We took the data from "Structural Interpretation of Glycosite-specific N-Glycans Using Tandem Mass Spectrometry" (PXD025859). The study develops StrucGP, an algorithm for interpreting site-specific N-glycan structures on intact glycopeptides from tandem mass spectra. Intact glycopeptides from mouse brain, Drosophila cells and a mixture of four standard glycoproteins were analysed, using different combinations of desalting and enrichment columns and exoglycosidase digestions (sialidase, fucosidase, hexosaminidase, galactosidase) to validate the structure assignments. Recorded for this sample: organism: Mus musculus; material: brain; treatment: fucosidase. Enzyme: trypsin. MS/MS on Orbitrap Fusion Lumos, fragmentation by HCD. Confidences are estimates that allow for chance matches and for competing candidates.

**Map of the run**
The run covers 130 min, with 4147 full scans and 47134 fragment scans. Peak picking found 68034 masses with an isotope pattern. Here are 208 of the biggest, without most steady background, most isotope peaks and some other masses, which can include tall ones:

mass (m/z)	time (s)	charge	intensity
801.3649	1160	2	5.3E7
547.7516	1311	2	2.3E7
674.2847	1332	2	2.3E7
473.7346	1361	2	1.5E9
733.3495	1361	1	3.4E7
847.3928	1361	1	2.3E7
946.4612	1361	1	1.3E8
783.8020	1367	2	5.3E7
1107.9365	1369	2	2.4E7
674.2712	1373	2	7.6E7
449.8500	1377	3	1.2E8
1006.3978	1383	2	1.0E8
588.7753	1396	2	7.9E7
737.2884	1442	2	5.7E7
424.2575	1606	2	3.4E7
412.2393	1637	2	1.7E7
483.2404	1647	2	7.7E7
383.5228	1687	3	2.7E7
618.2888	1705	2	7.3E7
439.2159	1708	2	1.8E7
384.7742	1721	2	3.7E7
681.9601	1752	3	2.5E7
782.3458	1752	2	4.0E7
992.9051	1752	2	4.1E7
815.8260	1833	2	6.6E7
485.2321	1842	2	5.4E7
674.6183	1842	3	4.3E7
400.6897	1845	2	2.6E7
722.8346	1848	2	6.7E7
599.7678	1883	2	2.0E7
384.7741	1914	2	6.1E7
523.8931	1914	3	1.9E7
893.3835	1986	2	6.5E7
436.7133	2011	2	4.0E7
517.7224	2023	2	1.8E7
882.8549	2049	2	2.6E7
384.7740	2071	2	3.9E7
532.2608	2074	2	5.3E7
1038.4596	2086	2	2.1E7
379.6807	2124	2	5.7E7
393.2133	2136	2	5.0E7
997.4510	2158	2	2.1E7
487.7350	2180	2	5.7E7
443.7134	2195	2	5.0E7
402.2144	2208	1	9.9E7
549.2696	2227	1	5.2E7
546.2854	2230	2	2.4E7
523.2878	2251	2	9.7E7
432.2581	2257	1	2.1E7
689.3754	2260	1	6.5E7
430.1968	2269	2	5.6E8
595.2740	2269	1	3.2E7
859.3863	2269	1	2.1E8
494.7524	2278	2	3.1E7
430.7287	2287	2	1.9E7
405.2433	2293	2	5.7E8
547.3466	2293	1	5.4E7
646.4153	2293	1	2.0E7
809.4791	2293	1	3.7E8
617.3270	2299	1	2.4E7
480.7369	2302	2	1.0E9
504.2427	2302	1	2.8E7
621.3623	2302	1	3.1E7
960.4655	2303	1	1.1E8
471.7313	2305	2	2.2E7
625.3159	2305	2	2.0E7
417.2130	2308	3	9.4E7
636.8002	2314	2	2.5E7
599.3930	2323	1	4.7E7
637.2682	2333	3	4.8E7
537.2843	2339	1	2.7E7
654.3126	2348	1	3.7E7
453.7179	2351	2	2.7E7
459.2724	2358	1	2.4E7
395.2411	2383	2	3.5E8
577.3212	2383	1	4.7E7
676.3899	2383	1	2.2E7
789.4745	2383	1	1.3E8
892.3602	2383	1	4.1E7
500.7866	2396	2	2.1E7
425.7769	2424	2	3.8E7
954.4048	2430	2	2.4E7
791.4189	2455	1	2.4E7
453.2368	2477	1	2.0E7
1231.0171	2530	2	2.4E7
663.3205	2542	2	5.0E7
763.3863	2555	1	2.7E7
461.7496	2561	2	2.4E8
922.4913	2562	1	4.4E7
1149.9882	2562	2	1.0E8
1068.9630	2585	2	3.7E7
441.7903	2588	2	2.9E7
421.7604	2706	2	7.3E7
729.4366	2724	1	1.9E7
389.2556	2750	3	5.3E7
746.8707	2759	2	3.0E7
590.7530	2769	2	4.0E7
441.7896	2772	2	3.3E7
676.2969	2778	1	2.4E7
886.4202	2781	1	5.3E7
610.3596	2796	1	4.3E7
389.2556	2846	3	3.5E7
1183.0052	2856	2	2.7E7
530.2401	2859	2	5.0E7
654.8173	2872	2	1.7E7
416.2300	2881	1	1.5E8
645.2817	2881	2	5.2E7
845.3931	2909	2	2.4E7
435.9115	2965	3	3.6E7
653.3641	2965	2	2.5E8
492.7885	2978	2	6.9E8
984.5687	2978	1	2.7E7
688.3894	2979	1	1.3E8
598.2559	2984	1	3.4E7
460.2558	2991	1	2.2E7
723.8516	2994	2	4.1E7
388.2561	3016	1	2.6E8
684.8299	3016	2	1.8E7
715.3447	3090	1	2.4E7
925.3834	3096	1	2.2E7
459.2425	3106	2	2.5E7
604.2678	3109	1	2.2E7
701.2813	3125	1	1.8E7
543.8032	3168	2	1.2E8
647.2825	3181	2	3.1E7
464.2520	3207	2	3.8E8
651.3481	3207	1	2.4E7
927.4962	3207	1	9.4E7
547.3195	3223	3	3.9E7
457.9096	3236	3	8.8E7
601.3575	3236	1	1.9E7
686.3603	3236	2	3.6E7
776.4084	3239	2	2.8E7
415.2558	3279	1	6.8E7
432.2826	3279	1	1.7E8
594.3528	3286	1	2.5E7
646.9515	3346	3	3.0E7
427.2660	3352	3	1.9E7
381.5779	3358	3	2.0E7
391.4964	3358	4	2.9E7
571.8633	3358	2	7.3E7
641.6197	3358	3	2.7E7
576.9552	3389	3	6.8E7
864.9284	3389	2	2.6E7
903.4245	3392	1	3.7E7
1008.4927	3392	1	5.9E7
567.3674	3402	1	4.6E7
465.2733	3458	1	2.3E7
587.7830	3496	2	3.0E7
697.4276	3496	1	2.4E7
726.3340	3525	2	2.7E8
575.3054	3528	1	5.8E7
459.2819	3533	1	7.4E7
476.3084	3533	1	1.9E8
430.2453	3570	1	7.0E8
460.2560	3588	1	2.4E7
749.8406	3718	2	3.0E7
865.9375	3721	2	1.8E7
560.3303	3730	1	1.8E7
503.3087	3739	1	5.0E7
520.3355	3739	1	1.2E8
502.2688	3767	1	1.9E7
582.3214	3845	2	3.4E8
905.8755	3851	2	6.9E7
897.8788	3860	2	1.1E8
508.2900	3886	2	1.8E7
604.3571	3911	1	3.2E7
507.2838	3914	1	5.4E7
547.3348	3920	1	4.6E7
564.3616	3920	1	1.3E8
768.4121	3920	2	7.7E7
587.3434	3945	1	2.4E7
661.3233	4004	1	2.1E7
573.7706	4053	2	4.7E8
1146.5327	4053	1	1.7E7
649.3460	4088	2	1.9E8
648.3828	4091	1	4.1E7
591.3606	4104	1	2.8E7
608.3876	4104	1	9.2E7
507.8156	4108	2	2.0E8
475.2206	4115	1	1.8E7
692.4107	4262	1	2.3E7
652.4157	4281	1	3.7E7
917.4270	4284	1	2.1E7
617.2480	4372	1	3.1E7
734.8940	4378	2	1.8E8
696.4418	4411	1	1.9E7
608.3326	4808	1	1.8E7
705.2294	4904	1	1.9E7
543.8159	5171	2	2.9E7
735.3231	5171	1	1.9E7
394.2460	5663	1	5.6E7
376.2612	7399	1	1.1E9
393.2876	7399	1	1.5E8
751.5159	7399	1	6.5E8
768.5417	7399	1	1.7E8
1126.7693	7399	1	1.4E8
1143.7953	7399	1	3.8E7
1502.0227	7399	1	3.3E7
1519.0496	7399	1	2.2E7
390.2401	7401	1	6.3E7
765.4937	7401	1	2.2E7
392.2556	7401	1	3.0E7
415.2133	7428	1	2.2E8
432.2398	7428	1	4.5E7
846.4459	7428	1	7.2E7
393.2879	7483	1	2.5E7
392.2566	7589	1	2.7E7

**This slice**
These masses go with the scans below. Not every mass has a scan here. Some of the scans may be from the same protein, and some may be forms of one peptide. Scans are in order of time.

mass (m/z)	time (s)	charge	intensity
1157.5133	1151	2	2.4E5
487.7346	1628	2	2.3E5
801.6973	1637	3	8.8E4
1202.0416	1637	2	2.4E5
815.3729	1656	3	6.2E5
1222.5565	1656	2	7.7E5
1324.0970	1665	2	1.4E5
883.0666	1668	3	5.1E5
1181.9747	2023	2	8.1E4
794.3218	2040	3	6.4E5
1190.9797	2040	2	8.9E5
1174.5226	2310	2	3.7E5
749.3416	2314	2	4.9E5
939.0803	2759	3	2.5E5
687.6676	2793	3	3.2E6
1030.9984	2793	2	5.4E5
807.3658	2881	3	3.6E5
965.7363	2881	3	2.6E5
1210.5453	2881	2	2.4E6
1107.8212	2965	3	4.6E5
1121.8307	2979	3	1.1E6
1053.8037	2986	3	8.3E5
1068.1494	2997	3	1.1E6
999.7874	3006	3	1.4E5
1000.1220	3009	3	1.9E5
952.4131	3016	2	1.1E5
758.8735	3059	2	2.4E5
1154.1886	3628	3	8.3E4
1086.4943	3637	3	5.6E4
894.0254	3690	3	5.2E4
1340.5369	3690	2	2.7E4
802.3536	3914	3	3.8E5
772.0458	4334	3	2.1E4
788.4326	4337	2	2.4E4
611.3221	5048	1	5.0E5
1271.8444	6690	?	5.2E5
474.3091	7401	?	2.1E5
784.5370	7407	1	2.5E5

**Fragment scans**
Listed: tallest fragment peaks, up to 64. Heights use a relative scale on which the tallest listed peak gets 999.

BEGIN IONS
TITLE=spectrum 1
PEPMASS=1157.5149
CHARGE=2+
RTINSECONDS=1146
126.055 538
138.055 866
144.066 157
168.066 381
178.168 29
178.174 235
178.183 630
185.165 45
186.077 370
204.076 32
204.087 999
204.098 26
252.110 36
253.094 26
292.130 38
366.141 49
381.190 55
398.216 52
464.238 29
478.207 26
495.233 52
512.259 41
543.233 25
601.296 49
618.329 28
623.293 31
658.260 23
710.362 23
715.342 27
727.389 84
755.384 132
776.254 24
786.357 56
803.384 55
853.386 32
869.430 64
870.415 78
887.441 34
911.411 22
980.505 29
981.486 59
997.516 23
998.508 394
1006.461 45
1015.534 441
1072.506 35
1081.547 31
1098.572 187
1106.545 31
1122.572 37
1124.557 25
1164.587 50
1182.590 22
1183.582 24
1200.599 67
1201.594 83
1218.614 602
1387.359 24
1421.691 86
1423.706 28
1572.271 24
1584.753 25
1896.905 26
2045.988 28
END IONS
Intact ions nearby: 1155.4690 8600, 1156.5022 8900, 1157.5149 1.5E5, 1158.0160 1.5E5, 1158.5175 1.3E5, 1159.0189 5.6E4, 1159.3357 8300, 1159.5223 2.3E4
Interpreted peaks:
- 398.216: y3
- 512.259: y4
- 803.384: y6
- 618.329: b5
- 755.384: b6
- 869.430: b7
- 381.190: y3-NH3
- 495.233: y4-NH3
- 623.293: y5-NH3
- 786.357: y6-NH3
- 601.296: b5-NH3
- 185.165: a2
- 727.389: a6
- 138.055: ox HexNAc fragment
- 144.066: ox HexNAc fragment
- 168.066: ox HexNAc-2H2O
- 186.077: ox HexNAc-H2O
- 204.087: ox HexNAc
- 366.141: ox HexHexNAc
- 1015.534: Y0
- 1218.614: Y1
- 1421.691: Y2
- 252.110: internal-NH
- 292.130: internal-YQ
- 543.233: internal-YQNH
Interpretation: VIYQNHN(HexNAc4Hex3)K (strong)
Source protein: Neural cell adhesion molecule L1 (L1cam, P11627)

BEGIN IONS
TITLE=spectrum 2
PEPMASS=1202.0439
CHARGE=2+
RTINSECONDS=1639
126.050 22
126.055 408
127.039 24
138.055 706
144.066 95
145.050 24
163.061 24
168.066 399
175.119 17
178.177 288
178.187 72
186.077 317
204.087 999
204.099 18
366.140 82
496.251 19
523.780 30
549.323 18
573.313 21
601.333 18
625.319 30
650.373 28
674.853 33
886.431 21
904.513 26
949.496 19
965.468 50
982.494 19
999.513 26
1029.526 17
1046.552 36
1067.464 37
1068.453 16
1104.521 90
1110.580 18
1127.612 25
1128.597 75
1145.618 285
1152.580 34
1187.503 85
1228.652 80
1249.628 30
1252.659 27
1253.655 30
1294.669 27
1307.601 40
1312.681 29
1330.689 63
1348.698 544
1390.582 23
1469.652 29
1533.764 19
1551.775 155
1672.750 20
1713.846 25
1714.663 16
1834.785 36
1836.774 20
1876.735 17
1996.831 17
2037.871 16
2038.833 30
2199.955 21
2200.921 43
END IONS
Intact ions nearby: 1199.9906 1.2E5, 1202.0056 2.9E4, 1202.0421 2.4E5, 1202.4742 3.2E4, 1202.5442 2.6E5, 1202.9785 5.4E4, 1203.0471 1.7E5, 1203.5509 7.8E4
Interpreted peaks:
- 549.323: y5
- 650.373: y6
- 949.496: y9
- 1046.552: y10
- 523.780: y10++
- 496.251: b5
- 886.431: b9
- 999.513: b10
- 1029.526: y10-NH3
- 982.494: b10-NH3
- 138.055: ox HexNAc fragment
- 144.066: ox HexNAc fragment
- 168.066: ox HexNAc-2H2O
- 186.077: ox HexNAc-H2O
- 204.087: ox HexNAc
- 366.140: ox HexHexNAc
- 573.313: Y0++
- 674.853: Y1++
- 1145.618: Y0
- 1348.698: Y1
- 1551.775: Y2
- 1713.846: Y3
Interpretation: VPGN(HexNAc3Hex4)QTSTTLK (strong)
Source protein: Neural cell adhesion molecule L1 (L1cam, P11627)

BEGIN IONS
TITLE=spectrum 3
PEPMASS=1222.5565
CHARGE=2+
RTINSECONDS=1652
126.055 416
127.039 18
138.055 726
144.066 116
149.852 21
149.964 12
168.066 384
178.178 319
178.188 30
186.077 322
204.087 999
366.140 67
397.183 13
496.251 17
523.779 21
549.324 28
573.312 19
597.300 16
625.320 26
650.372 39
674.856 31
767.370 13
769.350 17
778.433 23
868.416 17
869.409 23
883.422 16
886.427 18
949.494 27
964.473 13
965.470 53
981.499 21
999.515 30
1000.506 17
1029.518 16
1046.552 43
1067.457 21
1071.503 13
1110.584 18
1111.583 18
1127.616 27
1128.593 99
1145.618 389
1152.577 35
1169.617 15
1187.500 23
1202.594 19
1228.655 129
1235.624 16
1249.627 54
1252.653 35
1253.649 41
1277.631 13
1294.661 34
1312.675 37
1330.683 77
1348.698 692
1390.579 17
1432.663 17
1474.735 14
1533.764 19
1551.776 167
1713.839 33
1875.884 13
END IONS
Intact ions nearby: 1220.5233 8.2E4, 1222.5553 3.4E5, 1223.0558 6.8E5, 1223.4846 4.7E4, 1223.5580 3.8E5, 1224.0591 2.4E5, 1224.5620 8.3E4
Interpreted peaks:
- 549.324: y5
- 650.372: y6
- 778.433: y7
- 949.494: y9
- 1046.552: y10
- 523.779: y10++
- 496.251: b5
- 597.300: b6
- 886.427: b9
- 999.515: b10
- 1029.518: y10-NH3
- 767.370: b8-H2O
- 868.416: b9-H2O
- 869.409: b9-NH3
- 981.499: b10-H2O
- 138.055: ox HexNAc fragment
- 144.066: ox HexNAc fragment
- 168.066: ox HexNAc-2H2O
- 186.077: ox HexNAc-H2O
- 204.087: ox HexNAc
- 366.140: ox HexHexNAc
- 573.312: Y0++
- 674.856: Y1++
- 1145.618: Y0
- 1348.698: Y1
- 1551.776: Y2
- 1713.839: Y3
- 1875.884: Y4
- 397.183: internal-PGNQ
Interpretation: VPGN(HexNAc4Hex3)QTSTTLK (strong)
Source protein: Neural cell adhesion molecule L1 (L1cam, P11627)

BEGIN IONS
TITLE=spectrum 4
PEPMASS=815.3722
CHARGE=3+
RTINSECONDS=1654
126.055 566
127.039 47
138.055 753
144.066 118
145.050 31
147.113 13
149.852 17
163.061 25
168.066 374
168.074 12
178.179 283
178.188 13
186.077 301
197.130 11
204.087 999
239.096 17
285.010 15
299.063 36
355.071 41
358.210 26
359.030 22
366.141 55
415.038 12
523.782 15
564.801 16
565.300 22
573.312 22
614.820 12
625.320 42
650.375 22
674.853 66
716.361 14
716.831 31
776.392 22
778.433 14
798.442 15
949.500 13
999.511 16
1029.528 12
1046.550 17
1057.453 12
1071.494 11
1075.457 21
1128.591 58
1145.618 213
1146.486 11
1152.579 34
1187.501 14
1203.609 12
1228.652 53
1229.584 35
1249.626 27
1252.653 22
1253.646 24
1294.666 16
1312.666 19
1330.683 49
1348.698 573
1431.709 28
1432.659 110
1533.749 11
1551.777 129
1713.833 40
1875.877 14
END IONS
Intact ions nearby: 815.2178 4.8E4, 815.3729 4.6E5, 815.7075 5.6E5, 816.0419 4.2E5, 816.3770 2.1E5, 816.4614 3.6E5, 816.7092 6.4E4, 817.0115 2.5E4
Interpreted peaks:
- 147.113: y1
- 650.375: y6
- 778.433: y7
- 949.500: y9
- 1046.550: y10
- 523.782: y10++
- 197.130: b2
- 999.511: b10
- 1029.528: y10-NH3
- 138.055: ox HexNAc fragment
- 144.066: ox HexNAc fragment
- 168.066: ox HexNAc-2H2O
- 186.077: ox HexNAc-H2O
- 204.087: ox HexNAc
- 366.141: ox HexHexNAc
- 573.312: Y0++
- 674.853: Y1++
- 776.392: Y2++
- 1145.618: Y0
- 1348.698: Y1
- 1551.777: Y2
- 1713.833: Y3
- 1875.877: Y4
Interpretation: VPGN(HexNAc4Hex3)QTSTTLK (strong)
Source protein: Neural cell adhesion molecule L1 (L1cam, P11627)

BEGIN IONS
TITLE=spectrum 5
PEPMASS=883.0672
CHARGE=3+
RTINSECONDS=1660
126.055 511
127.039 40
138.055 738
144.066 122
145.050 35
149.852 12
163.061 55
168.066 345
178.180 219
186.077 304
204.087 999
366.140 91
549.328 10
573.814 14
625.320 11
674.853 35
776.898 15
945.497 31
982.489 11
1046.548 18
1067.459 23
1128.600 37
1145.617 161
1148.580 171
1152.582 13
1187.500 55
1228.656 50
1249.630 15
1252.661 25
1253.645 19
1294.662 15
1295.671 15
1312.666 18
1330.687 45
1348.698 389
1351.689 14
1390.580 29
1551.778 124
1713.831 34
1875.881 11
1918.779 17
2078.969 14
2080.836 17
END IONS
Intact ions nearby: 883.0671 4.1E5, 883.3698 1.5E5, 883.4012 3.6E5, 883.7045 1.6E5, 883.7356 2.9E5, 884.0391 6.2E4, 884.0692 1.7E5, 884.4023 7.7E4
Interpreted peaks:
- 549.328: y5
- 1046.548: y10
- 982.489: b10-NH3
- 138.055: ox HexNAc fragment
- 144.066: ox HexNAc fragment
- 168.066: ox HexNAc-2H2O
- 186.077: ox HexNAc-H2O
- 204.087: ox HexNAc
- 366.140: ox HexHexNAc
- 674.853: Y1++
- 1145.617: Y0
- 1348.698: Y1
- 1551.778: Y2
- 1713.831: Y3
- 1875.881: Y4
Interpretation: VPGN(HexNAc5Hex3)QTSTTLK (strong)
Source protein: Neural cell adhesion molecule L1 (L1cam, P11627)

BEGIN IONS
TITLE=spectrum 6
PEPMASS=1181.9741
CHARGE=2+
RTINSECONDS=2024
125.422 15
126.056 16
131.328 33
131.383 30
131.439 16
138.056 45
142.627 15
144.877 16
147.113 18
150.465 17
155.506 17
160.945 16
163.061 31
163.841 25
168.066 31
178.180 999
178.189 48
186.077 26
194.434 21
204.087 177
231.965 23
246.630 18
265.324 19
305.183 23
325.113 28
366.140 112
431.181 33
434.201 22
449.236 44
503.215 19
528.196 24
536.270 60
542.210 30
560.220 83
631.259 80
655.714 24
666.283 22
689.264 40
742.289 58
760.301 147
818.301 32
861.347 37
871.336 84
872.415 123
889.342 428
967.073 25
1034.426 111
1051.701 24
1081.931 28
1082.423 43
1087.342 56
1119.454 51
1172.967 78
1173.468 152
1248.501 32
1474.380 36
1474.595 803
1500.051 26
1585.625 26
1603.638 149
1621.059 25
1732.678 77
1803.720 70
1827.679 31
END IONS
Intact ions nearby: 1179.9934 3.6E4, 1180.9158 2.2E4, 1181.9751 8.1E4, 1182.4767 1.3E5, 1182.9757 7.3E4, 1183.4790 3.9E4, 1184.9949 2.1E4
Interpreted peaks:
- 147.113: y1
- 305.183: y3
- 449.236: y5
- 536.270: y6
- 1119.454: y12
- 1248.501: y13
- 1474.595: y15
- 1603.638: y16
- 1732.678: y17
- 1803.720: y18
- 1081.931: y21++
- 431.181: b4
- 560.220: b5
- 631.259: b6
- 760.301: b7
- 889.342: b8
- 1827.679: b17
- 1585.625: y16-H2O
- 542.210: b5-H2O
- 742.289: b7-H2O
- 871.336: b8-H2O
- 861.347: a8
- 1172.967: precursor-H2O++
- 528.196: internal-PEEDG
- 1173.468: precursor-H2O++ isotope
Interpretation: AETEEAEEPEEDGED(-h2o)NASGSASK (weak) / AETEEAEEPEED(-h2o)GEDNASGSASK (weak) / AETEEAEEPEEDGE(-h2o)DNASGSASK (very weak)
Same sequence; the site is what is uncertain.
Source protein: Microtubule-associated protein 1B (Map1b, P14873)

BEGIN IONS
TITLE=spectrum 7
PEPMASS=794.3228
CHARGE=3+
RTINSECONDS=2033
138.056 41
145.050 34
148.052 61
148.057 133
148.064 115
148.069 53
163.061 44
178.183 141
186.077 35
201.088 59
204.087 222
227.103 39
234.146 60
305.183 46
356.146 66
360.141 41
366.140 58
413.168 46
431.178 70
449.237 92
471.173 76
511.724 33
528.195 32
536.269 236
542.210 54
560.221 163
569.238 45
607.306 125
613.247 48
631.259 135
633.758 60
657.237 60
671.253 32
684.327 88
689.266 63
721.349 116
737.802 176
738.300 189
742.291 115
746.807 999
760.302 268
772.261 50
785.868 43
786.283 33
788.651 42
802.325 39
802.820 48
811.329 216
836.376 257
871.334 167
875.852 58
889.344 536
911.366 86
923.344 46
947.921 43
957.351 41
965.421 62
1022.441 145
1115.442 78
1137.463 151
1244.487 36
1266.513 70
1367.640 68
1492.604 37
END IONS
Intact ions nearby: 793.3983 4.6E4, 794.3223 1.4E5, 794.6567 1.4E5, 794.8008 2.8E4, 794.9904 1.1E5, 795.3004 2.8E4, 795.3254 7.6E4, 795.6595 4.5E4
Interpreted peaks:
- 234.146: y2
- 305.183: y3
- 449.237: y5
- 536.269: y6
- 607.306: y7
- 721.349: y8
- 836.376: y9
- 965.421: y10
- 1022.441: y11
- 511.724: y11++
- 1137.463: y12
- 569.238: y12++
- 1266.513: y13
- 633.758: y13++
- 1492.604: y15
- 746.807: y15++
- 811.329: y16++
- 875.852: y17++
- 911.366: y18++
- 201.088: b2
- 431.178: b4
- 560.221: b5
- 631.259: b6
- 760.302: b7
- 889.344: b8
- 1115.442: b10
- 1244.487: b11
- 737.802: y15-H2O++
- 738.300: y15-NH3++
- 802.325: y16-H2O++
- 802.820: y16-NH3++
- 413.168: b4-H2O
- 542.210: b5-H2O
- 613.247: b6-H2O
- 742.291: b7-H2O
- 871.334: b8-H2O
- 788.651: precursor-NH3+++
- 227.103: internal-EP
- 356.146: internal-EEP
- 360.141: internal-ETE
- 471.173: internal-PEED
- 528.195: internal-PEEDG
- 657.237: internal-PEEDGE
Interpretation: AETEEAEEPEEDGEDNASGSASK (very strong)
Source protein: Microtubule-associated protein 1B (Map1b, P14873)

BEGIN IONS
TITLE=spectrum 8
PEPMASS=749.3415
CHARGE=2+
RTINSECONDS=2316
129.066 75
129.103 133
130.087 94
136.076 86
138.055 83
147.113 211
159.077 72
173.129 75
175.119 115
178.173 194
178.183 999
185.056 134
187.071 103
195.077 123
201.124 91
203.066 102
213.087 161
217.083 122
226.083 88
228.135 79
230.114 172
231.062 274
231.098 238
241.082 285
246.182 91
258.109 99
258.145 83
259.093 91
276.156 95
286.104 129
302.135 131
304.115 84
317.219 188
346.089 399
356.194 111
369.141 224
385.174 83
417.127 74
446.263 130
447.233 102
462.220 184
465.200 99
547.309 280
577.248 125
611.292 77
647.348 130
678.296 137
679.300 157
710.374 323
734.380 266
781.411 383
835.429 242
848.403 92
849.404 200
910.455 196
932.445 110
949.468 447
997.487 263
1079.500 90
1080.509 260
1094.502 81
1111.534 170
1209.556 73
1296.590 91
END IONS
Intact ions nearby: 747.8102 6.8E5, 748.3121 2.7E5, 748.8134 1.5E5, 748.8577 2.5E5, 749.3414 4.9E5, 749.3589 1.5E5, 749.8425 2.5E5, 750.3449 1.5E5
Interpreted peaks:
- 147.113: y1
- 246.182: y2
- 317.219: y3
- 446.263: y4
- 547.309: y5
- 710.374: y6
- 781.411: y7
- 910.455: y8
- 997.487: y9
- 1111.534: y10
- 259.093: b2
- 129.103: y1-H2O
- 130.087: y1-NH3
- 1094.502: y10-NH3
- 611.292: y11-H2O++
- 241.082: b2-H2O
- 369.141: b3-H2O
- 231.098: a2
- 302.135: internal-TEA
- 465.200: internal-EAYT
- 136.076: immonium Y
Interpretation: EEQNSEAYTEAVK (very strong)
Source protein: Beta-soluble NSF attachment protein (Napb, P28663)

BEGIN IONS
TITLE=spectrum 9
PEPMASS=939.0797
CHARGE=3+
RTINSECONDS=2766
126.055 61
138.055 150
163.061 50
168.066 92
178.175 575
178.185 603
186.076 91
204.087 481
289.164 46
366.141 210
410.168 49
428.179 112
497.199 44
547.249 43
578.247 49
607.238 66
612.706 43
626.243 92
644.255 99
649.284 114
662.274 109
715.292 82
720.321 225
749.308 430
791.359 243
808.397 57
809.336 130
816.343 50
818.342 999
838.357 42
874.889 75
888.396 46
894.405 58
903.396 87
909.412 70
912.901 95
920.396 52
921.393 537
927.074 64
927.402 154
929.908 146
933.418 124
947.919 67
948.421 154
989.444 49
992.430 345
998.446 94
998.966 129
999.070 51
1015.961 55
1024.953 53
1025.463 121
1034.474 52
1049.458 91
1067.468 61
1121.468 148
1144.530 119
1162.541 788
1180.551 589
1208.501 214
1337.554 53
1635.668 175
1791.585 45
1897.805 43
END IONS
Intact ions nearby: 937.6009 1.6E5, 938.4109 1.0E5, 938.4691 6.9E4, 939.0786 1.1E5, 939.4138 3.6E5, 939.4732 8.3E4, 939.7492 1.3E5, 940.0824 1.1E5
Interpreted peaks:
- 289.164: y2
- 547.249: y4
- 662.274: y5
- 749.308: y6
- 921.393: y8
- 992.430: y9
- 1121.468: y10
- 1208.501: y11
- 1337.554: y12
- 1635.668: y16
- 818.342: y16++
- 874.889: y17++
- 1067.468: b10
- 1180.551: b11
- 947.919: b19++
- 998.446: b20++
- 809.336: y16-H2O++
- 1049.458: b10-H2O
- 1162.541: b11-H2O
- 989.444: b20-H2O++
- 1024.953: b21-H2O++
- 428.179: internal-PGGSE
- 1025.463: b21-H2O++ isotope
Interpretation: EPASSIHDETLPGGSESEATASDEENR (strong)
Source protein: Microtubule-associated protein 1B (Map1b, P14873)

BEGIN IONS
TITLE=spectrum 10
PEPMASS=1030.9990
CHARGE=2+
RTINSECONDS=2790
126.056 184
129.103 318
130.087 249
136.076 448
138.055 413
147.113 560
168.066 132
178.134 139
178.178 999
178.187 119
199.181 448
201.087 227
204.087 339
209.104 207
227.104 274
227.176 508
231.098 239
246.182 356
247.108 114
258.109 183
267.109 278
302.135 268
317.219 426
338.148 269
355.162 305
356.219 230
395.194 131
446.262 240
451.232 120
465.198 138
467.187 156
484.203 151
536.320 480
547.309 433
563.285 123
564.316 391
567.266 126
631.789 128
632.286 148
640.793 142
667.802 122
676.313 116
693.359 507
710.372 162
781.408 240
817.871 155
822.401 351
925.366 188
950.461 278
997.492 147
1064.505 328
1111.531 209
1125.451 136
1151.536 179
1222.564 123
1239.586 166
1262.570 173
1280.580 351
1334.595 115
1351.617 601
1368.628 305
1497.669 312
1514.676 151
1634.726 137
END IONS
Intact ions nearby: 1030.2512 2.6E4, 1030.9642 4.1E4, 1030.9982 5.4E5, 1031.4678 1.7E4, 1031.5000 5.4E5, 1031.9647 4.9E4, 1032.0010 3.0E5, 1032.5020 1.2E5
Compared with scan 8, the neutral mass is about 563.31 Da heavier. The peaks in common include scan 8's y2, y3, y4, y5, y6, y7, y9 and y10. Moved by the same mass: scan 8's b2 to 822.401 (b7 here).
Interpreted peaks:
- 147.113: y1
- 246.182: y2
- 317.219: y3
- 446.262: y4
- 547.309: y5
- 710.372: y6
- 781.408: y7
- 997.492: y9
- 1111.531: y10
- 1239.586: y11
- 1368.628: y12
- 1497.669: y13
- 1634.726: y14
- 817.871: y14++
- 227.176: b2
- 356.219: b3
- 564.316: b5
- 693.359: b6
- 822.401: b7
- 950.461: b8
- 1064.505: b9
- 1151.536: b10
- 1280.580: b11
- 640.793: b11++
- 1351.617: b12
- 676.313: b12++
- 1514.676: b13
- 129.103: y1-H2O
- 130.087: y1-NH3
- 1222.564: y11-NH3
- 567.266: b10-H2O++
- 1262.570: b11-H2O
- 631.789: b11-H2O++
- 632.286: b11-NH3++
- 1334.595: b12-NH3
- 667.802: b12-NH3++
- 199.181: a2
- 536.320: a5
- 201.087: internal-EA
- 209.104: internal-AH
- 231.098: internal-TE
- 258.109: internal-EQ
- 267.109: internal-HE
- 302.135: internal-TEA
- 338.148: internal-EAH
- 451.232: internal-LEAH
- 465.198: internal-EAYT
- 467.187: internal-EAHE
- 136.076: immonium Y
Interpretation: LLEAHEEQNSEAYTEAVK (very strong)
Source protein: Beta-soluble NSF attachment protein (Napb, P28663)

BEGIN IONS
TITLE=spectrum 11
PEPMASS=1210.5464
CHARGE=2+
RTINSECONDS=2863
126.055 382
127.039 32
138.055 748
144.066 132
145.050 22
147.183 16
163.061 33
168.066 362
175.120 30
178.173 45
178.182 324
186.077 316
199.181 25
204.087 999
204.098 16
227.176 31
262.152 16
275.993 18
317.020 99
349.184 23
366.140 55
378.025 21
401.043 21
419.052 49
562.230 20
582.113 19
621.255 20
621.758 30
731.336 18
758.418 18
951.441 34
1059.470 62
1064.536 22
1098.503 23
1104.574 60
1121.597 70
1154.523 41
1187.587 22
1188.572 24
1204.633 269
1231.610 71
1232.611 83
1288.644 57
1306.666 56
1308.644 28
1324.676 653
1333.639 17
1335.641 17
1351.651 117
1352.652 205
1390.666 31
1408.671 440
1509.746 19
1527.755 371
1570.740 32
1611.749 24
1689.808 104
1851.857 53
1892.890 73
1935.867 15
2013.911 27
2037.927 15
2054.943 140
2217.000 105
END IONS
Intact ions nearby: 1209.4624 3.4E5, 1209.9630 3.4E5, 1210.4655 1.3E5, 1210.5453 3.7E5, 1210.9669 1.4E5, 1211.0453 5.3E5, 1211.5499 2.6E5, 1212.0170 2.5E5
Interpreted peaks:
- 175.120: y1
- 262.152: y2
- 349.184: y3
- 227.176: b2
- 731.336: y7-NH3
- 199.181: a2
- 138.055: ox HexNAc fragment
- 144.066: ox HexNAc fragment
- 168.066: ox HexNAc-2H2O
- 186.077: ox HexNAc-H2O
- 204.087: ox HexNAc
- 366.140: ox HexHexNAc
- 1121.597: Y0
- 1324.676: Y1
- 1527.755: Y2
- 1689.808: Y3
- 1851.857: Y4
- 2013.911: Y5
Interpretation: LLFPTN(HexNAc4Hex3)SSSR (strong)
Source protein: Neural cell adhesion molecule L1 (L1cam, P11627)

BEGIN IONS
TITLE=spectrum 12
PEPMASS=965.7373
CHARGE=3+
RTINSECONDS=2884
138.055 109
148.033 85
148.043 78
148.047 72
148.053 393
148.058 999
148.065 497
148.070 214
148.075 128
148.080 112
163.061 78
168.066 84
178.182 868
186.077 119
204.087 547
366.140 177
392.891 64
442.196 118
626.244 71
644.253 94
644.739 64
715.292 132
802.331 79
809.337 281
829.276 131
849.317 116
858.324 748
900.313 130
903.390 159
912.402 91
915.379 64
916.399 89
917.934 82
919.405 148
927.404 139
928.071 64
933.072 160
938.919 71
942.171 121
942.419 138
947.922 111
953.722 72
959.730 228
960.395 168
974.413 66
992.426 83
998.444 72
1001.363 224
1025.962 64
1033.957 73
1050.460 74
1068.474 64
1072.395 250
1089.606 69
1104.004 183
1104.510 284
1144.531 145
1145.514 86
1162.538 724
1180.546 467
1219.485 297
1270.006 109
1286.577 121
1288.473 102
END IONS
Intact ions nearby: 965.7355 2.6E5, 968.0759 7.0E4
Against scan 9, this peptide measures about 79.97 Da heavier. The peaks in common include scan 9's b11, b19++ and b20++. Moved by the same mass, divided by the ion's charge: scan 9's y6 to 829.276, y8 to 1001.363, y9 to 1072.395, y11 to 1288.473, y16++ to 858.324.
Interpreted peaks:
- 829.276: y6
- 900.313: y7
- 1001.363: y8
- 1072.395: y9
- 1288.473: y11
- 644.739: y11++
- 858.324: y16++
- 1180.546: b11
- 912.402: b18++
- 947.922: b19++
- 998.444: b20++
- 1033.957: b21++
- 802.331: y7-H3PO4
- 903.390: y8-H3PO4
- 974.413: y9-H3PO4
- 809.337: y16-H3PO4++
- 849.317: y16-H2O++
- 916.399: y18-H3PO4++
- 1162.538: b11-H2O
- 938.919: b19-H2O++
- 1068.474: b22-H3PO4++
- 933.072: precursor-H3PO4+++
- 959.730: precursor-H2O+++
Interpretation: EPASSIHDETLPGGSESEATAS(ph)DEENR (weak)
Source protein: Microtubule-associated protein 1B (Map1b, P14873), if the peptide is right

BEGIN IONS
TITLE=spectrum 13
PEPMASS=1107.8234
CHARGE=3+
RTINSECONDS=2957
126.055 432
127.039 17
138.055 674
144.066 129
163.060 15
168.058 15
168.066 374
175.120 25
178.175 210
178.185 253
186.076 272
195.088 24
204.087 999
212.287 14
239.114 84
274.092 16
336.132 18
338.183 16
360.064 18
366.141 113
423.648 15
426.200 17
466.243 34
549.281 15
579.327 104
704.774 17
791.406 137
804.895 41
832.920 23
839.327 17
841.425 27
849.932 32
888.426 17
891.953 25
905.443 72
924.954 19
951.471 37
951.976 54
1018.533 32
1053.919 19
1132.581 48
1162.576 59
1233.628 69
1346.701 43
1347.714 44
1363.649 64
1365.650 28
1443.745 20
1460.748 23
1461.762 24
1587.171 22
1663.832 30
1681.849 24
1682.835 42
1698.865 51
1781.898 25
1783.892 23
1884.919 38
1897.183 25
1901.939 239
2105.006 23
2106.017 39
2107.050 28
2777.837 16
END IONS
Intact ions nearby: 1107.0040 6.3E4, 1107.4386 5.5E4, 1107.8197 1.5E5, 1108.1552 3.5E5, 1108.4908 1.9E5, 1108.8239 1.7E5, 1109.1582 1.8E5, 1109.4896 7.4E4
Interpreted peaks:
- 175.120: y1
- 338.183: y2
- 579.327: y4
- 791.406: y6
- 905.443: y7
- 1018.533: y8
- 1132.581: y9
- 1346.701: y11
- 1460.748: y12
- 239.114: b2
- 466.243: b4
- 1233.628: b11
- 888.426: y7-NH3
- 1443.745: y12-NH3
- 336.132: b3-NH3
- 549.281: b5-H2O
- 138.055: ox HexNAc fragment
- 144.066: ox HexNAc fragment
- 168.066: ox HexNAc-2H2O
- 186.076: ox HexNAc-H2O
- 204.087: ox HexNAc
- 366.141: ox HexHexNAc
- 849.932: Y0++
- 951.471: Y1++
- 1698.865: Y0
- 1901.939: Y1
- 2105.006: Y2
- 951.976: Y1++ isotope
- 1347.714: y11 isotope
- 1461.762: y12 isotope
- 2106.017: Y2 isotope
Interpretation: THN(HexNAc4Hex5)LTNLNPDLQYR (strong)
Source protein: Neural cell adhesion molecule L1 (L1cam, P11627)

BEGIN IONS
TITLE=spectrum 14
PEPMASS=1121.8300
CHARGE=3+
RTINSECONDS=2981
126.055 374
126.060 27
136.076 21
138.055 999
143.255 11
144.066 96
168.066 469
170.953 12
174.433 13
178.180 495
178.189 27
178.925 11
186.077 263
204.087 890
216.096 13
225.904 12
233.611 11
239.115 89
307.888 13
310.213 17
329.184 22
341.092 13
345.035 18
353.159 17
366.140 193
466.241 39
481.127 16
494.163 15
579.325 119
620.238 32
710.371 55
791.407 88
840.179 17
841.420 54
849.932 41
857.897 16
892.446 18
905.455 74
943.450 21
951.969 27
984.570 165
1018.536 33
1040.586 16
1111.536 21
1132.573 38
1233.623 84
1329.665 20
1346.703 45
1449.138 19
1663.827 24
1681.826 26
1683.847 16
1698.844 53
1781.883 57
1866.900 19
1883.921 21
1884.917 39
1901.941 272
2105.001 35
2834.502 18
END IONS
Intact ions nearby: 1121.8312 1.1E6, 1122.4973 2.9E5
Interpreted peaks:
- 579.325: y4
- 791.407: y6
- 905.455: y7
- 1018.536: y8
- 1132.573: y9
- 1346.703: y11
- 239.115: b2
- 353.159: b3
- 466.241: b4
- 1233.623: b11
- 1329.665: y11-NH3
- 138.055: ox HexNAc fragment
- 144.066: ox HexNAc fragment
- 168.066: ox HexNAc-2H2O
- 186.077: ox HexNAc-H2O
- 204.087: ox HexNAc
- 366.140: ox HexHexNAc
- 849.932: Y0++
- 1698.844: Y0
- 1901.941: Y1
- 2105.001: Y2
- 329.184: internal-NLT
- 136.076: immonium Y
Interpretation: THN(HexNAc5Hex4)LTNLNPDLQYR with an M+1 precursor (strong)
Source protein: Neural cell adhesion molecule L1 (L1cam, P11627)

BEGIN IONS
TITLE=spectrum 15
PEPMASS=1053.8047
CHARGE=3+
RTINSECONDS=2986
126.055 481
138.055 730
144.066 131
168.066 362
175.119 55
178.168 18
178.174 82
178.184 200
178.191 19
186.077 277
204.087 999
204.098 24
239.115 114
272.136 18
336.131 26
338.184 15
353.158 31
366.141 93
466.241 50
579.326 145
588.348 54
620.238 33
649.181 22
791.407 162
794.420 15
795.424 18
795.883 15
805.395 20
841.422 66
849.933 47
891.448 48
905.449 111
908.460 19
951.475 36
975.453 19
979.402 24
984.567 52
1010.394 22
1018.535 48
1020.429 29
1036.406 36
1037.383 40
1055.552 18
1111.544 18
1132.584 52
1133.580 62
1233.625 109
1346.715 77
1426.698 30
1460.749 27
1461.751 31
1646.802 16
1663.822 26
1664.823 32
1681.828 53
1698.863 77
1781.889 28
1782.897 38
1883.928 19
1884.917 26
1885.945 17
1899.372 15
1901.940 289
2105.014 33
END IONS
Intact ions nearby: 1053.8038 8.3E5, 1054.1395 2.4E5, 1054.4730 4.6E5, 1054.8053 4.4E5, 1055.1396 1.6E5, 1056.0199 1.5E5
Interpreted peaks:
- 175.119: y1
- 338.184: y2
- 579.326: y4
- 791.407: y6
- 905.449: y7
- 1018.535: y8
- 1132.584: y9
- 1346.715: y11
- 1460.749: y12
- 239.115: b2
- 353.158: b3
- 466.241: b4
- 794.420: b7
- 908.460: b8
- 1233.625: b11
- 336.131: b3-NH3
- 138.055: ox HexNAc fragment
- 144.066: ox HexNAc fragment
- 168.066: ox HexNAc-2H2O
- 186.077: ox HexNAc-H2O
- 204.087: ox HexNAc
- 366.141: ox HexHexNAc
- 849.933: Y0++
- 951.475: Y1++
- 1698.863: Y0
- 1901.940: Y1
- 2105.014: Y2
- 1133.580: y9 isotope
- 1461.751: y12 isotope
Interpretation: THN(HexNAc4Hex4)LTNLNPDLQYR (strong)
Source protein: Neural cell adhesion molecule L1 (L1cam, P11627)

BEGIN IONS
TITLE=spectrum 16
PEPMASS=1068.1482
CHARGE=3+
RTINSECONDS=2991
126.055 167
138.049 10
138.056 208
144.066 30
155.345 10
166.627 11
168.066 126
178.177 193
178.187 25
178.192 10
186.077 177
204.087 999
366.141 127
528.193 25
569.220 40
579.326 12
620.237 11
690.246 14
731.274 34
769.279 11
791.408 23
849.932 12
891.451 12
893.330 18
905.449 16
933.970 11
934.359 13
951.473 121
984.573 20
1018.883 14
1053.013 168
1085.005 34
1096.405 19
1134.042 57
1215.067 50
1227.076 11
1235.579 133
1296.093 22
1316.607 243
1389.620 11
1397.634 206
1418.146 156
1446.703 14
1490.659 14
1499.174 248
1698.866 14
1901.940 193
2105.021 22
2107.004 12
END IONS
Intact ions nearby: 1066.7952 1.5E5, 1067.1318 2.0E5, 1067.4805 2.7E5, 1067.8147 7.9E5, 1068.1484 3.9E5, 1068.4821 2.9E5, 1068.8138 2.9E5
Interpreted peaks:
- 579.326: y4
- 791.408: y6
- 905.449: y7
- 138.056: ox HexNAc fragment
- 144.066: ox HexNAc fragment
- 168.066: ox HexNAc-2H2O
- 186.077: ox HexNAc-H2O
- 204.087: ox HexNAc
- 366.141: ox HexHexNAc
- 528.193: ox Hex2HexNAc
- 849.932: Y0++
- 951.473: Y1++
- 1053.013: Y2++
- 1134.042: Y3++
- 1215.067: Y4++
- 1296.093: Y5++
- 1698.866: Y0
- 1901.940: Y1
- 2105.021: Y2
Interpretation: THN(HexNAc5Hex3)LTNLNPDLQYR with an M+2 precursor (strong)
Source protein: Neural cell adhesion molecule L1 (L1cam, P11627)

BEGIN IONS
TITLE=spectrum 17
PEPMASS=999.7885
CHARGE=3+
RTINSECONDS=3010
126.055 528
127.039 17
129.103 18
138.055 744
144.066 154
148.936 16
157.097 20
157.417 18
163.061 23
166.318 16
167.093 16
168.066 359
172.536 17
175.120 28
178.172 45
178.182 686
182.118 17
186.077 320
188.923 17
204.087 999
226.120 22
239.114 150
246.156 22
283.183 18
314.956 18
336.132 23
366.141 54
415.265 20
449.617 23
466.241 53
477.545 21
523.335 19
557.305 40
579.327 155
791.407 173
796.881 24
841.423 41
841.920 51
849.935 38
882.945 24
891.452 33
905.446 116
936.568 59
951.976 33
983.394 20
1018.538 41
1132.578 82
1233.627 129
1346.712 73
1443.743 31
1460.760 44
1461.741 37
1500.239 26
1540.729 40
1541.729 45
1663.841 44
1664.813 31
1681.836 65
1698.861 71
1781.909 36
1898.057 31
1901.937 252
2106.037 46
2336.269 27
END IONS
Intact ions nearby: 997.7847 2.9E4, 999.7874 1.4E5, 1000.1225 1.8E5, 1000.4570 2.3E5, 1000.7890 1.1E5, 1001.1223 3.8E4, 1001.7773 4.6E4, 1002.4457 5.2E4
Interpreted peaks:
- 175.120: y1
- 579.327: y4
- 791.407: y6
- 905.446: y7
- 1018.538: y8
- 1132.578: y9
- 1346.712: y11
- 1460.760: y12
- 239.114: b2
- 466.241: b4
- 1233.627: b11
- 336.132: b3-NH3
- 138.055: ox HexNAc fragment
- 144.066: ox HexNAc fragment
- 168.066: ox HexNAc-2H2O
- 186.077: ox HexNAc-H2O
- 204.087: ox HexNAc
- 366.141: ox HexHexNAc
- 849.935: Y0++
- 1698.861: Y0
- 1901.937: Y1
Interpretation: THN(HexNAc4Hex3)LTNLNPDLQYR (strong)
Source protein: Neural cell adhesion molecule L1 (L1cam, P11627)

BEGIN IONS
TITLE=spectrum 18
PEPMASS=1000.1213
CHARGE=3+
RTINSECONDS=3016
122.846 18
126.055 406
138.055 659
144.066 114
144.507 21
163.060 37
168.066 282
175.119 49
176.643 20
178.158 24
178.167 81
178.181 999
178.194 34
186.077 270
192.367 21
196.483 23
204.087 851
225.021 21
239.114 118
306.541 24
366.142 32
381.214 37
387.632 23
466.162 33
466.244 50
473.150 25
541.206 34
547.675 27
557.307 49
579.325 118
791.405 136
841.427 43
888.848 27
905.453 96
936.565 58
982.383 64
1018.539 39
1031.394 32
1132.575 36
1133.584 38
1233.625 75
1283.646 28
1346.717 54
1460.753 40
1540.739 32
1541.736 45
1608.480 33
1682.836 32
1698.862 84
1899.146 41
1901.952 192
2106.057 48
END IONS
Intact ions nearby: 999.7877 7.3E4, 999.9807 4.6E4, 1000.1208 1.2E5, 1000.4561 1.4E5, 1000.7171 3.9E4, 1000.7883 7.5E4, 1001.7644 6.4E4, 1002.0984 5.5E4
Interpreted peaks:
- 175.119: y1
- 579.325: y4
- 791.405: y6
- 905.453: y7
- 1018.539: y8
- 1132.575: y9
- 1346.717: y11
- 1460.753: y12
- 239.114: b2
- 466.244: b4
- 1233.625: b11
- 138.055: ox HexNAc fragment
- 144.066: ox HexNAc fragment
- 168.066: ox HexNAc-2H2O
- 186.077: ox HexNAc-H2O
- 204.087: ox HexNAc
- 366.142: ox HexHexNAc
- 1698.862: Y0
- 1901.952: Y1
- 1133.584: y9 isotope
Interpretation: THN(HexNAc4Hex3)LTNLNPDLQYR with an M+1 precursor (strong)
Source protein: Neural cell adhesion molecule L1 (L1cam, P11627)

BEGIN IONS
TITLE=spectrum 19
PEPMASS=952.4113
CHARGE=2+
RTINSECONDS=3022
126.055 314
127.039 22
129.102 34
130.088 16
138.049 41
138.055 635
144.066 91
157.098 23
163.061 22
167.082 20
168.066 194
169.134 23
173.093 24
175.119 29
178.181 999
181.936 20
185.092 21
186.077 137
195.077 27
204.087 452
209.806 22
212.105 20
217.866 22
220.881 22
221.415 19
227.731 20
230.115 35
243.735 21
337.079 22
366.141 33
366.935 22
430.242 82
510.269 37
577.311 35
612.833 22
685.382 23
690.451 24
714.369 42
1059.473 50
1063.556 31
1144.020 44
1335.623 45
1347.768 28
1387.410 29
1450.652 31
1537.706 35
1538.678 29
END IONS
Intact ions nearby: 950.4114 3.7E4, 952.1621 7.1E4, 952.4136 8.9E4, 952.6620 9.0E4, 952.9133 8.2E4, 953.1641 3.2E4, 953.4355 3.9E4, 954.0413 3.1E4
Interpreted peaks:
- 175.119: y1
- 430.242: y4
- 577.311: y5
- 714.369: y6
- 1059.473: y9
- 1335.623: y11
- 1450.652: y12
Interpretation: DNHSDYIC(cam)NAHFPGTR (strong)
Source protein: Neural cell adhesion molecule L1 (L1cam, P11627)

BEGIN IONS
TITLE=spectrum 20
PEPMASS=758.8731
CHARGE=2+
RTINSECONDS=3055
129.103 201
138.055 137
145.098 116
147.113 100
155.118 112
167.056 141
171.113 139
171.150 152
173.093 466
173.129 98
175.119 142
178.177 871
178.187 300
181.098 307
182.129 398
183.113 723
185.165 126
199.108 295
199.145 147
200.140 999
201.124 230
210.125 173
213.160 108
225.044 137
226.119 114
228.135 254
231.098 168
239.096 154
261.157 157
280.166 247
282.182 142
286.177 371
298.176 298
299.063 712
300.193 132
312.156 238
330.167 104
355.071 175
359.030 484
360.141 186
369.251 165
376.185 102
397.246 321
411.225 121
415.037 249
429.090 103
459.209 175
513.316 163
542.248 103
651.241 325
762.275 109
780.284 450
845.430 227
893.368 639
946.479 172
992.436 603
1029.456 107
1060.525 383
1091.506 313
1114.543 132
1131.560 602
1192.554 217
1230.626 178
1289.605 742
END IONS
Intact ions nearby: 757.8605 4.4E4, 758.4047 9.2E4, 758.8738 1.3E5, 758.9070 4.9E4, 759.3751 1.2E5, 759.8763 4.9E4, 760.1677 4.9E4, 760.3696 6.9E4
Interpreted peaks:
- 147.113: y1
- 261.157: y2
- 376.185: y3
- 651.241: y5
- 780.284: y6
- 893.368: y7
- 992.436: y8
- 1091.506: y9
- 1192.554: y10
- 1289.605: y11
- 228.135: b2
- 129.103: y1-H2O
- 762.275: y6-H2O
- 210.125: b2-H2O
- 200.140: a2
- 280.166: internal-VPT-H2O
- 282.182: internal-TVV-H2O
- 298.176: internal-VPT
- 300.193: internal-TVV
- 397.246: internal-VPTV
Interpretation: QVPTVVIEC(cam)DDNK (very strong)
Source protein: Phosphatase and actin regulator 1 (Phactr1, Q2M3X8)

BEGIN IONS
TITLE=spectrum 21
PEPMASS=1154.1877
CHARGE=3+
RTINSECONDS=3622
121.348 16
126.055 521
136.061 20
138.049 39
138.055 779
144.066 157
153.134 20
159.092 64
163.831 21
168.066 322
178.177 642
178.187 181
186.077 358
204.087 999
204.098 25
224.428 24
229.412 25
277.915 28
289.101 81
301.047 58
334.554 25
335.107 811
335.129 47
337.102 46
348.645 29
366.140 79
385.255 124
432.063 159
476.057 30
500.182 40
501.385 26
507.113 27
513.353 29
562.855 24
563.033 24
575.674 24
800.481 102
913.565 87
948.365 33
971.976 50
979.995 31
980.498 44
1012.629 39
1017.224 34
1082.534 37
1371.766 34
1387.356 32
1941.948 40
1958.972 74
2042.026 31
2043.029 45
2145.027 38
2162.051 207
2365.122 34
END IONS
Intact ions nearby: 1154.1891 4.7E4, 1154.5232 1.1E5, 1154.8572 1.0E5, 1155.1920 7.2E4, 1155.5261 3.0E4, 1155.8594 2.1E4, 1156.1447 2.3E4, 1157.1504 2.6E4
Interpreted peaks:
- 385.255: y3
- 513.353: y4
- 800.481: y6
- 913.565: y7
- 1012.629: y8
- 1371.766: y11
- 138.055: ox HexNAc fragment
- 144.066: ox HexNAc fragment
- 168.066: ox HexNAc-2H2O
- 186.077: ox HexNAc-H2O
- 204.087: ox HexNAc
- 366.140: ox HexHexNAc
- 979.995: Y0++
- 1958.972: Y0
- 2162.051: Y1
- 2365.122: Y2
- 159.092: immonium W
- 980.498: Y0++ isotope
Interpretation: GEGN(HexNAc5Hex3)ETNNMVITWKPLR (strong)
Source protein: Neural cell adhesion molecule L1 (L1cam, P11627)

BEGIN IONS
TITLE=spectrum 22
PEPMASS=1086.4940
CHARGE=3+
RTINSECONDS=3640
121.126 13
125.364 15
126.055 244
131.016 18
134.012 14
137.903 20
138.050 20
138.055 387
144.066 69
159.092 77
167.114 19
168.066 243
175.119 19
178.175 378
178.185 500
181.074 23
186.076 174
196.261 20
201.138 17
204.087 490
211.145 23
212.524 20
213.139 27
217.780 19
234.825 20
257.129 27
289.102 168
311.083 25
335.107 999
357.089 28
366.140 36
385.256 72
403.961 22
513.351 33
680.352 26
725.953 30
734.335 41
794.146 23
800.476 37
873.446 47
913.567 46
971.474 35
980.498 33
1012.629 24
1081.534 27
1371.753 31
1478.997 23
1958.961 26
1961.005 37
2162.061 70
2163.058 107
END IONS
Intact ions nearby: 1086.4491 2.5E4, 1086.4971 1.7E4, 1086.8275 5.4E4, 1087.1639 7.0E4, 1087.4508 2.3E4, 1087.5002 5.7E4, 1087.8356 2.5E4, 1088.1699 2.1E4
Interpreted peaks:
- 175.119: y1
- 385.256: y3
- 513.351: y4
- 800.476: y6
- 913.567: y7
- 1012.629: y8
- 1371.753: y11
- 138.055: ox HexNAc fragment
- 144.066: ox HexNAc fragment
- 168.066: ox HexNAc-2H2O
- 186.076: ox HexNAc-H2O
- 204.087: ox HexNAc
- 366.140: ox HexHexNAc
- 1081.534: Y1++
- 1958.961: Y0
- 2162.061: Y1
- 159.092: immonium W
- 2163.058: Y1 isotope
Interpretation: GEGN(HexNAc4Hex3)ETNNMVITWKPLR (strong)
Source protein: Neural cell adhesion molecule L1 (L1cam, P11627)

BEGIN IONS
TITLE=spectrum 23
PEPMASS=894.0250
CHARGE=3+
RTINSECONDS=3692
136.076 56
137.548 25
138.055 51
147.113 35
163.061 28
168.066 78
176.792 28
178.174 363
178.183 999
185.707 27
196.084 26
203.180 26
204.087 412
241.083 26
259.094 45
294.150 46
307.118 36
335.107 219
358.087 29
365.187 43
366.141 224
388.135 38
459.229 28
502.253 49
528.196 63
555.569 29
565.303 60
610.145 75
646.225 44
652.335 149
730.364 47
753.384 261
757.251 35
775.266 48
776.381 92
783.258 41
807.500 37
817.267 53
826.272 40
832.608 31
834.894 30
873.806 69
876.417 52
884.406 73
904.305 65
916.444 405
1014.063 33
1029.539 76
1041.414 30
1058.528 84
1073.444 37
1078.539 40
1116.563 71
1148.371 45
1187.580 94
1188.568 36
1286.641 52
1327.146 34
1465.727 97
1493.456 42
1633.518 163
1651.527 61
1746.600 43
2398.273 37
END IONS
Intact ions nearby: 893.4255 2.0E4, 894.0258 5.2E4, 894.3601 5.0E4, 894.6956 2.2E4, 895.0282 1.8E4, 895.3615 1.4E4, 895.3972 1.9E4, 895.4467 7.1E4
Interpreted peaks:
- 147.113: y1
- 294.150: y2
- 365.187: y3
- 565.303: y5
- 652.335: y6
- 753.384: y7
- 916.444: y8
- 1029.539: y9
- 1116.563: y10
- 259.094: b2
- 388.135: b3
- 646.225: b5
- 775.266: b6
- 904.305: b7
- 1148.371: b9
- 1493.456: b12
- 1651.527: b14
- 1073.444: y19-H2O++
- 241.083: b2-H2O
- 757.251: b6-H2O
- 1633.518: b14-H2O
- 1746.600: b15-H2O
- 136.076: immonium Y
Interpretation: EEEEEEEDEDDDASLYTSSLAM(ox)K (very strong)
Source protein: Phosphatase and actin regulator 1 (Phactr1, Q2M3X8)

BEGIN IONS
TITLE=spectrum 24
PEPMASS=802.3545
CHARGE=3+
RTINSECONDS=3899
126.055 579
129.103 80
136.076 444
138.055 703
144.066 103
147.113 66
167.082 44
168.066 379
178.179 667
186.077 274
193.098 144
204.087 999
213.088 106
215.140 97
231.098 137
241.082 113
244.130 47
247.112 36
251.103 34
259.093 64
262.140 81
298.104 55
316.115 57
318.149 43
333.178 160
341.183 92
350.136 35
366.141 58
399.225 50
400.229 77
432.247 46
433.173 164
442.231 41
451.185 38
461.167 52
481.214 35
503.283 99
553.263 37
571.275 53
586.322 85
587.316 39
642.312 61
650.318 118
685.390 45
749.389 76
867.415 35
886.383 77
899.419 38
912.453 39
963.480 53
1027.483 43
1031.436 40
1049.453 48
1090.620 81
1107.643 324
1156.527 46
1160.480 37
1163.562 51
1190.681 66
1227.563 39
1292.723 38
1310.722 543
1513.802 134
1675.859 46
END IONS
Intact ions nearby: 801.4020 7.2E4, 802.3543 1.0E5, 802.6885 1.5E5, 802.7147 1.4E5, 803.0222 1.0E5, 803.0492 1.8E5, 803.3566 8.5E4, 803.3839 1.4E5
Interpreted peaks:
- 147.113: y1
- 262.140: y2
- 333.178: y3
- 432.247: y4
- 503.283: y5
- 650.318: y6
- 749.389: y7
- 912.453: y8
- 1027.483: y9
- 1156.527: y10
- 1227.563: y11
- 899.419: y16++
- 259.093: b2
- 316.115: b3
- 1049.453: b9
- 129.103: y1-H2O
- 244.130: y2-H2O
- 586.322: y6-CH4SO
- 685.390: y7-CH4SO
- 963.480: y9-CH4SO
- 1163.562: y11-CH4SO
- 867.415: y16-CH4SO++
- 241.082: b2-H2O
- 298.104: b3-H2O
- 461.167: b4-H2O
- 1031.436: b9-H2O
- 1160.480: b10-H2O
- 231.098: a2
- 318.149: internal-VM(ox)A
- 341.183: internal-PDK
- 350.136: internal-EGY
- 442.231: internal-PDKT
- 481.214: internal-YVM(ox)A
- 571.275: internal-PDKTE
- 642.312: internal-PDKTEA
- 136.076: immonium Y
Interpretation: EEGYEPDKTEAEDYVM(ox)AVADK (very strong)
Source protein: Microtubule-associated protein 1B (Map1b, P14873)

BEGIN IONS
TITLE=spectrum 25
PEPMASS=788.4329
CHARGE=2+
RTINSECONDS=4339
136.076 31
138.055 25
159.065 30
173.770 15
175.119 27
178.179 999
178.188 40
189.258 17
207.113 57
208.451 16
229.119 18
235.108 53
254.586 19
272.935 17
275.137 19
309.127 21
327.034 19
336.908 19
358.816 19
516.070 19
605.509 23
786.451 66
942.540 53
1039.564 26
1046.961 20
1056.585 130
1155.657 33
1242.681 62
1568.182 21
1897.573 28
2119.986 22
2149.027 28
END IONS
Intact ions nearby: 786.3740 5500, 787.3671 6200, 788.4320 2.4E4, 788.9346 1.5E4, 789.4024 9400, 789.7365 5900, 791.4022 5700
Interpreted peaks:
- 175.119: y1
- 786.451: y7
- 942.540: y9
- 1056.585: y10
- 1155.657: y11
- 1242.681: y12
- 235.108: b2
- 1039.564: y10-NH3
- 207.113: a2
- 136.076: immonium Y
Interpretation: AYVSVNGVAQGILER (very strong)
Source protein: Beta-galactosidase (GLB1, Q58D55, Bos taurus)

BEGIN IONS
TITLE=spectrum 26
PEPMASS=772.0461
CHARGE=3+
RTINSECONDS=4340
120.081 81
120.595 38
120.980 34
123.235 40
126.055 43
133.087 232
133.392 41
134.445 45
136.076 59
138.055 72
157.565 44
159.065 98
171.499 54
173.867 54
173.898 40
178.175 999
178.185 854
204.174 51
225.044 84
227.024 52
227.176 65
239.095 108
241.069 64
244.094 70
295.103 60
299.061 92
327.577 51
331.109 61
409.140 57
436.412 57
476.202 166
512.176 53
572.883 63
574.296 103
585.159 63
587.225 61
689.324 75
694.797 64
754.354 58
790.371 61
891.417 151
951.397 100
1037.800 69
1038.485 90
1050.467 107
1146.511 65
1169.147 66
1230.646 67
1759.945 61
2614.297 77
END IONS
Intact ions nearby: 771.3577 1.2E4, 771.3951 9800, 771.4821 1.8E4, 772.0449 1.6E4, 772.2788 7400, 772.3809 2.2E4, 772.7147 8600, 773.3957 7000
Interpreted peaks:
- 574.296: y5
- 689.324: y6
- 790.371: y7
- 891.417: y8
- 1038.485: y9
- 951.397: b8
- 476.202: b8++
- 1050.467: b9
- 120.081: immonium F
Interpretation: FHDHLGEDVLLFTTDGVNER (strong)
Source protein: Beta-galactosidase (GLB1, Q58D55, Bos taurus)

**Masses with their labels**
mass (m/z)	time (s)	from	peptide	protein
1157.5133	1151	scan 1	VIYQNHN(HexNAc4Hex3)K	L1cam
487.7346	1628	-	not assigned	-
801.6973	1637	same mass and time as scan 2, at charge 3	VPGN(HexNAc3Hex4)QTSTTLK	L1cam
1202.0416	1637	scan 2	VPGN(HexNAc3Hex4)QTSTTLK	L1cam
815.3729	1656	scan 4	VPGN(HexNAc4Hex3)QTSTTLK	L1cam
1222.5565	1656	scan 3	VPGN(HexNAc4Hex3)QTSTTLK	L1cam
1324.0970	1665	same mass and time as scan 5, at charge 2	VPGN(HexNAc5Hex3)QTSTTLK	L1cam
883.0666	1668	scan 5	VPGN(HexNAc5Hex3)QTSTTLK	L1cam
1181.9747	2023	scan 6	AETEEAEEPEEDGED(-h2o)NASGSASK (site uncertain)	Map1b
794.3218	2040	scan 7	AETEEAEEPEEDGEDNASGSASK	Map1b
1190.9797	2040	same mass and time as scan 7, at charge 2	AETEEAEEPEEDGEDNASGSASK	Map1b
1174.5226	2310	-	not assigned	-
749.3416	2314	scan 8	EEQNSEAYTEAVK	Napb
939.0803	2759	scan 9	EPASSIHDETLPGGSESEATASDEENR	Map1b
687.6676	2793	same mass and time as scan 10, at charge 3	LLEAHEEQNSEAYTEAVK	Napb
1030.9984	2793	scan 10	LLEAHEEQNSEAYTEAVK	Napb
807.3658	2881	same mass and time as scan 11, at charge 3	LLFPTN(HexNAc4Hex3)SSSR	L1cam
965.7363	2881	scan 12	EPASSIHDETLPGGSESEATAS(ph)DEENR (uncertain)	Map1b, if the peptide is right
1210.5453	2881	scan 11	LLFPTN(HexNAc4Hex3)SSSR	L1cam
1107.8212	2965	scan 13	THN(HexNAc4Hex5)LTNLNPDLQYR	L1cam
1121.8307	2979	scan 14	THN(HexNAc5Hex4)LTNLNPDLQYR with an M+1 precursor	L1cam
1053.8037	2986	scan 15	THN(HexNAc4Hex4)LTNLNPDLQYR	L1cam
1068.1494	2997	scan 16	THN(HexNAc5Hex3)LTNLNPDLQYR with an M+2 precursor	L1cam
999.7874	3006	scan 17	THN(HexNAc4Hex3)LTNLNPDLQYR	L1cam
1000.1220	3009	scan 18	THN(HexNAc4Hex3)LTNLNPDLQYR with an M+1 precursor	L1cam
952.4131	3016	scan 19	DNHSDYIC(cam)NAHFPGTR	L1cam
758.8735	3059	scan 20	QVPTVVIEC(cam)DDNK	Phactr1
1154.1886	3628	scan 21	GEGN(HexNAc5Hex3)ETNNMVITWKPLR	L1cam
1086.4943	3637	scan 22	GEGN(HexNAc4Hex3)ETNNMVITWKPLR	L1cam
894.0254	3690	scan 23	EEEEEEEDEDDDASLYTSSLAM(ox)K	Phactr1
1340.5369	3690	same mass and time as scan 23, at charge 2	EEEEEEEDEDDDASLYTSSLAM(ox)K	Phactr1
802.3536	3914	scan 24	EEGYEPDKTEAEDYVM(ox)AVADK	Map1b
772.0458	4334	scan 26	FHDHLGEDVLLFTTDGVNER	GLB1
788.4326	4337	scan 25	AYVSVNGVAQGILER	GLB1
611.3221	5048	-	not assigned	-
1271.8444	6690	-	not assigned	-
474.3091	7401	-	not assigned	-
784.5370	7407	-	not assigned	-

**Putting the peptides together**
- Scans 1, 2, 3, 4, 5, 11, 13, 14, 15, 16, 17, 18, 19, 21 and 22: 6 peptides of Neural cell adhesion molecule L1 (L1cam, P11627). These scans cover residues 201-216, 241-250, 287-294, 667-677, 722-738 and 976-989 of its 1260 residues.
- Scans 6, 7, 9 and 24: 3 peptides of Microtubule-associated protein 1B (Map1b, P14873). These scans cover residues 943-965, 1028-1048 and 1077-1103 of its 2464 residues. Scan 12 may belong here too.
- Scans 8 and 10: 2 peptides of Beta-soluble NSF attachment protein (Napb, P28663). These scans cover residues 247-264 of its 298 residues.
- Scans 20 and 23: 2 peptides of Phosphatase and actin regulator 1 (Phactr1, Q2M3X8). These scans cover residues 364-376 and 395-417 of its 580 residues.
- Scans 25 and 26: 2 peptides of Beta-galactosidase (GLB1, Q58D55, Bos taurus). These scans cover residues 206-225 and 442-456 of its 653 residues.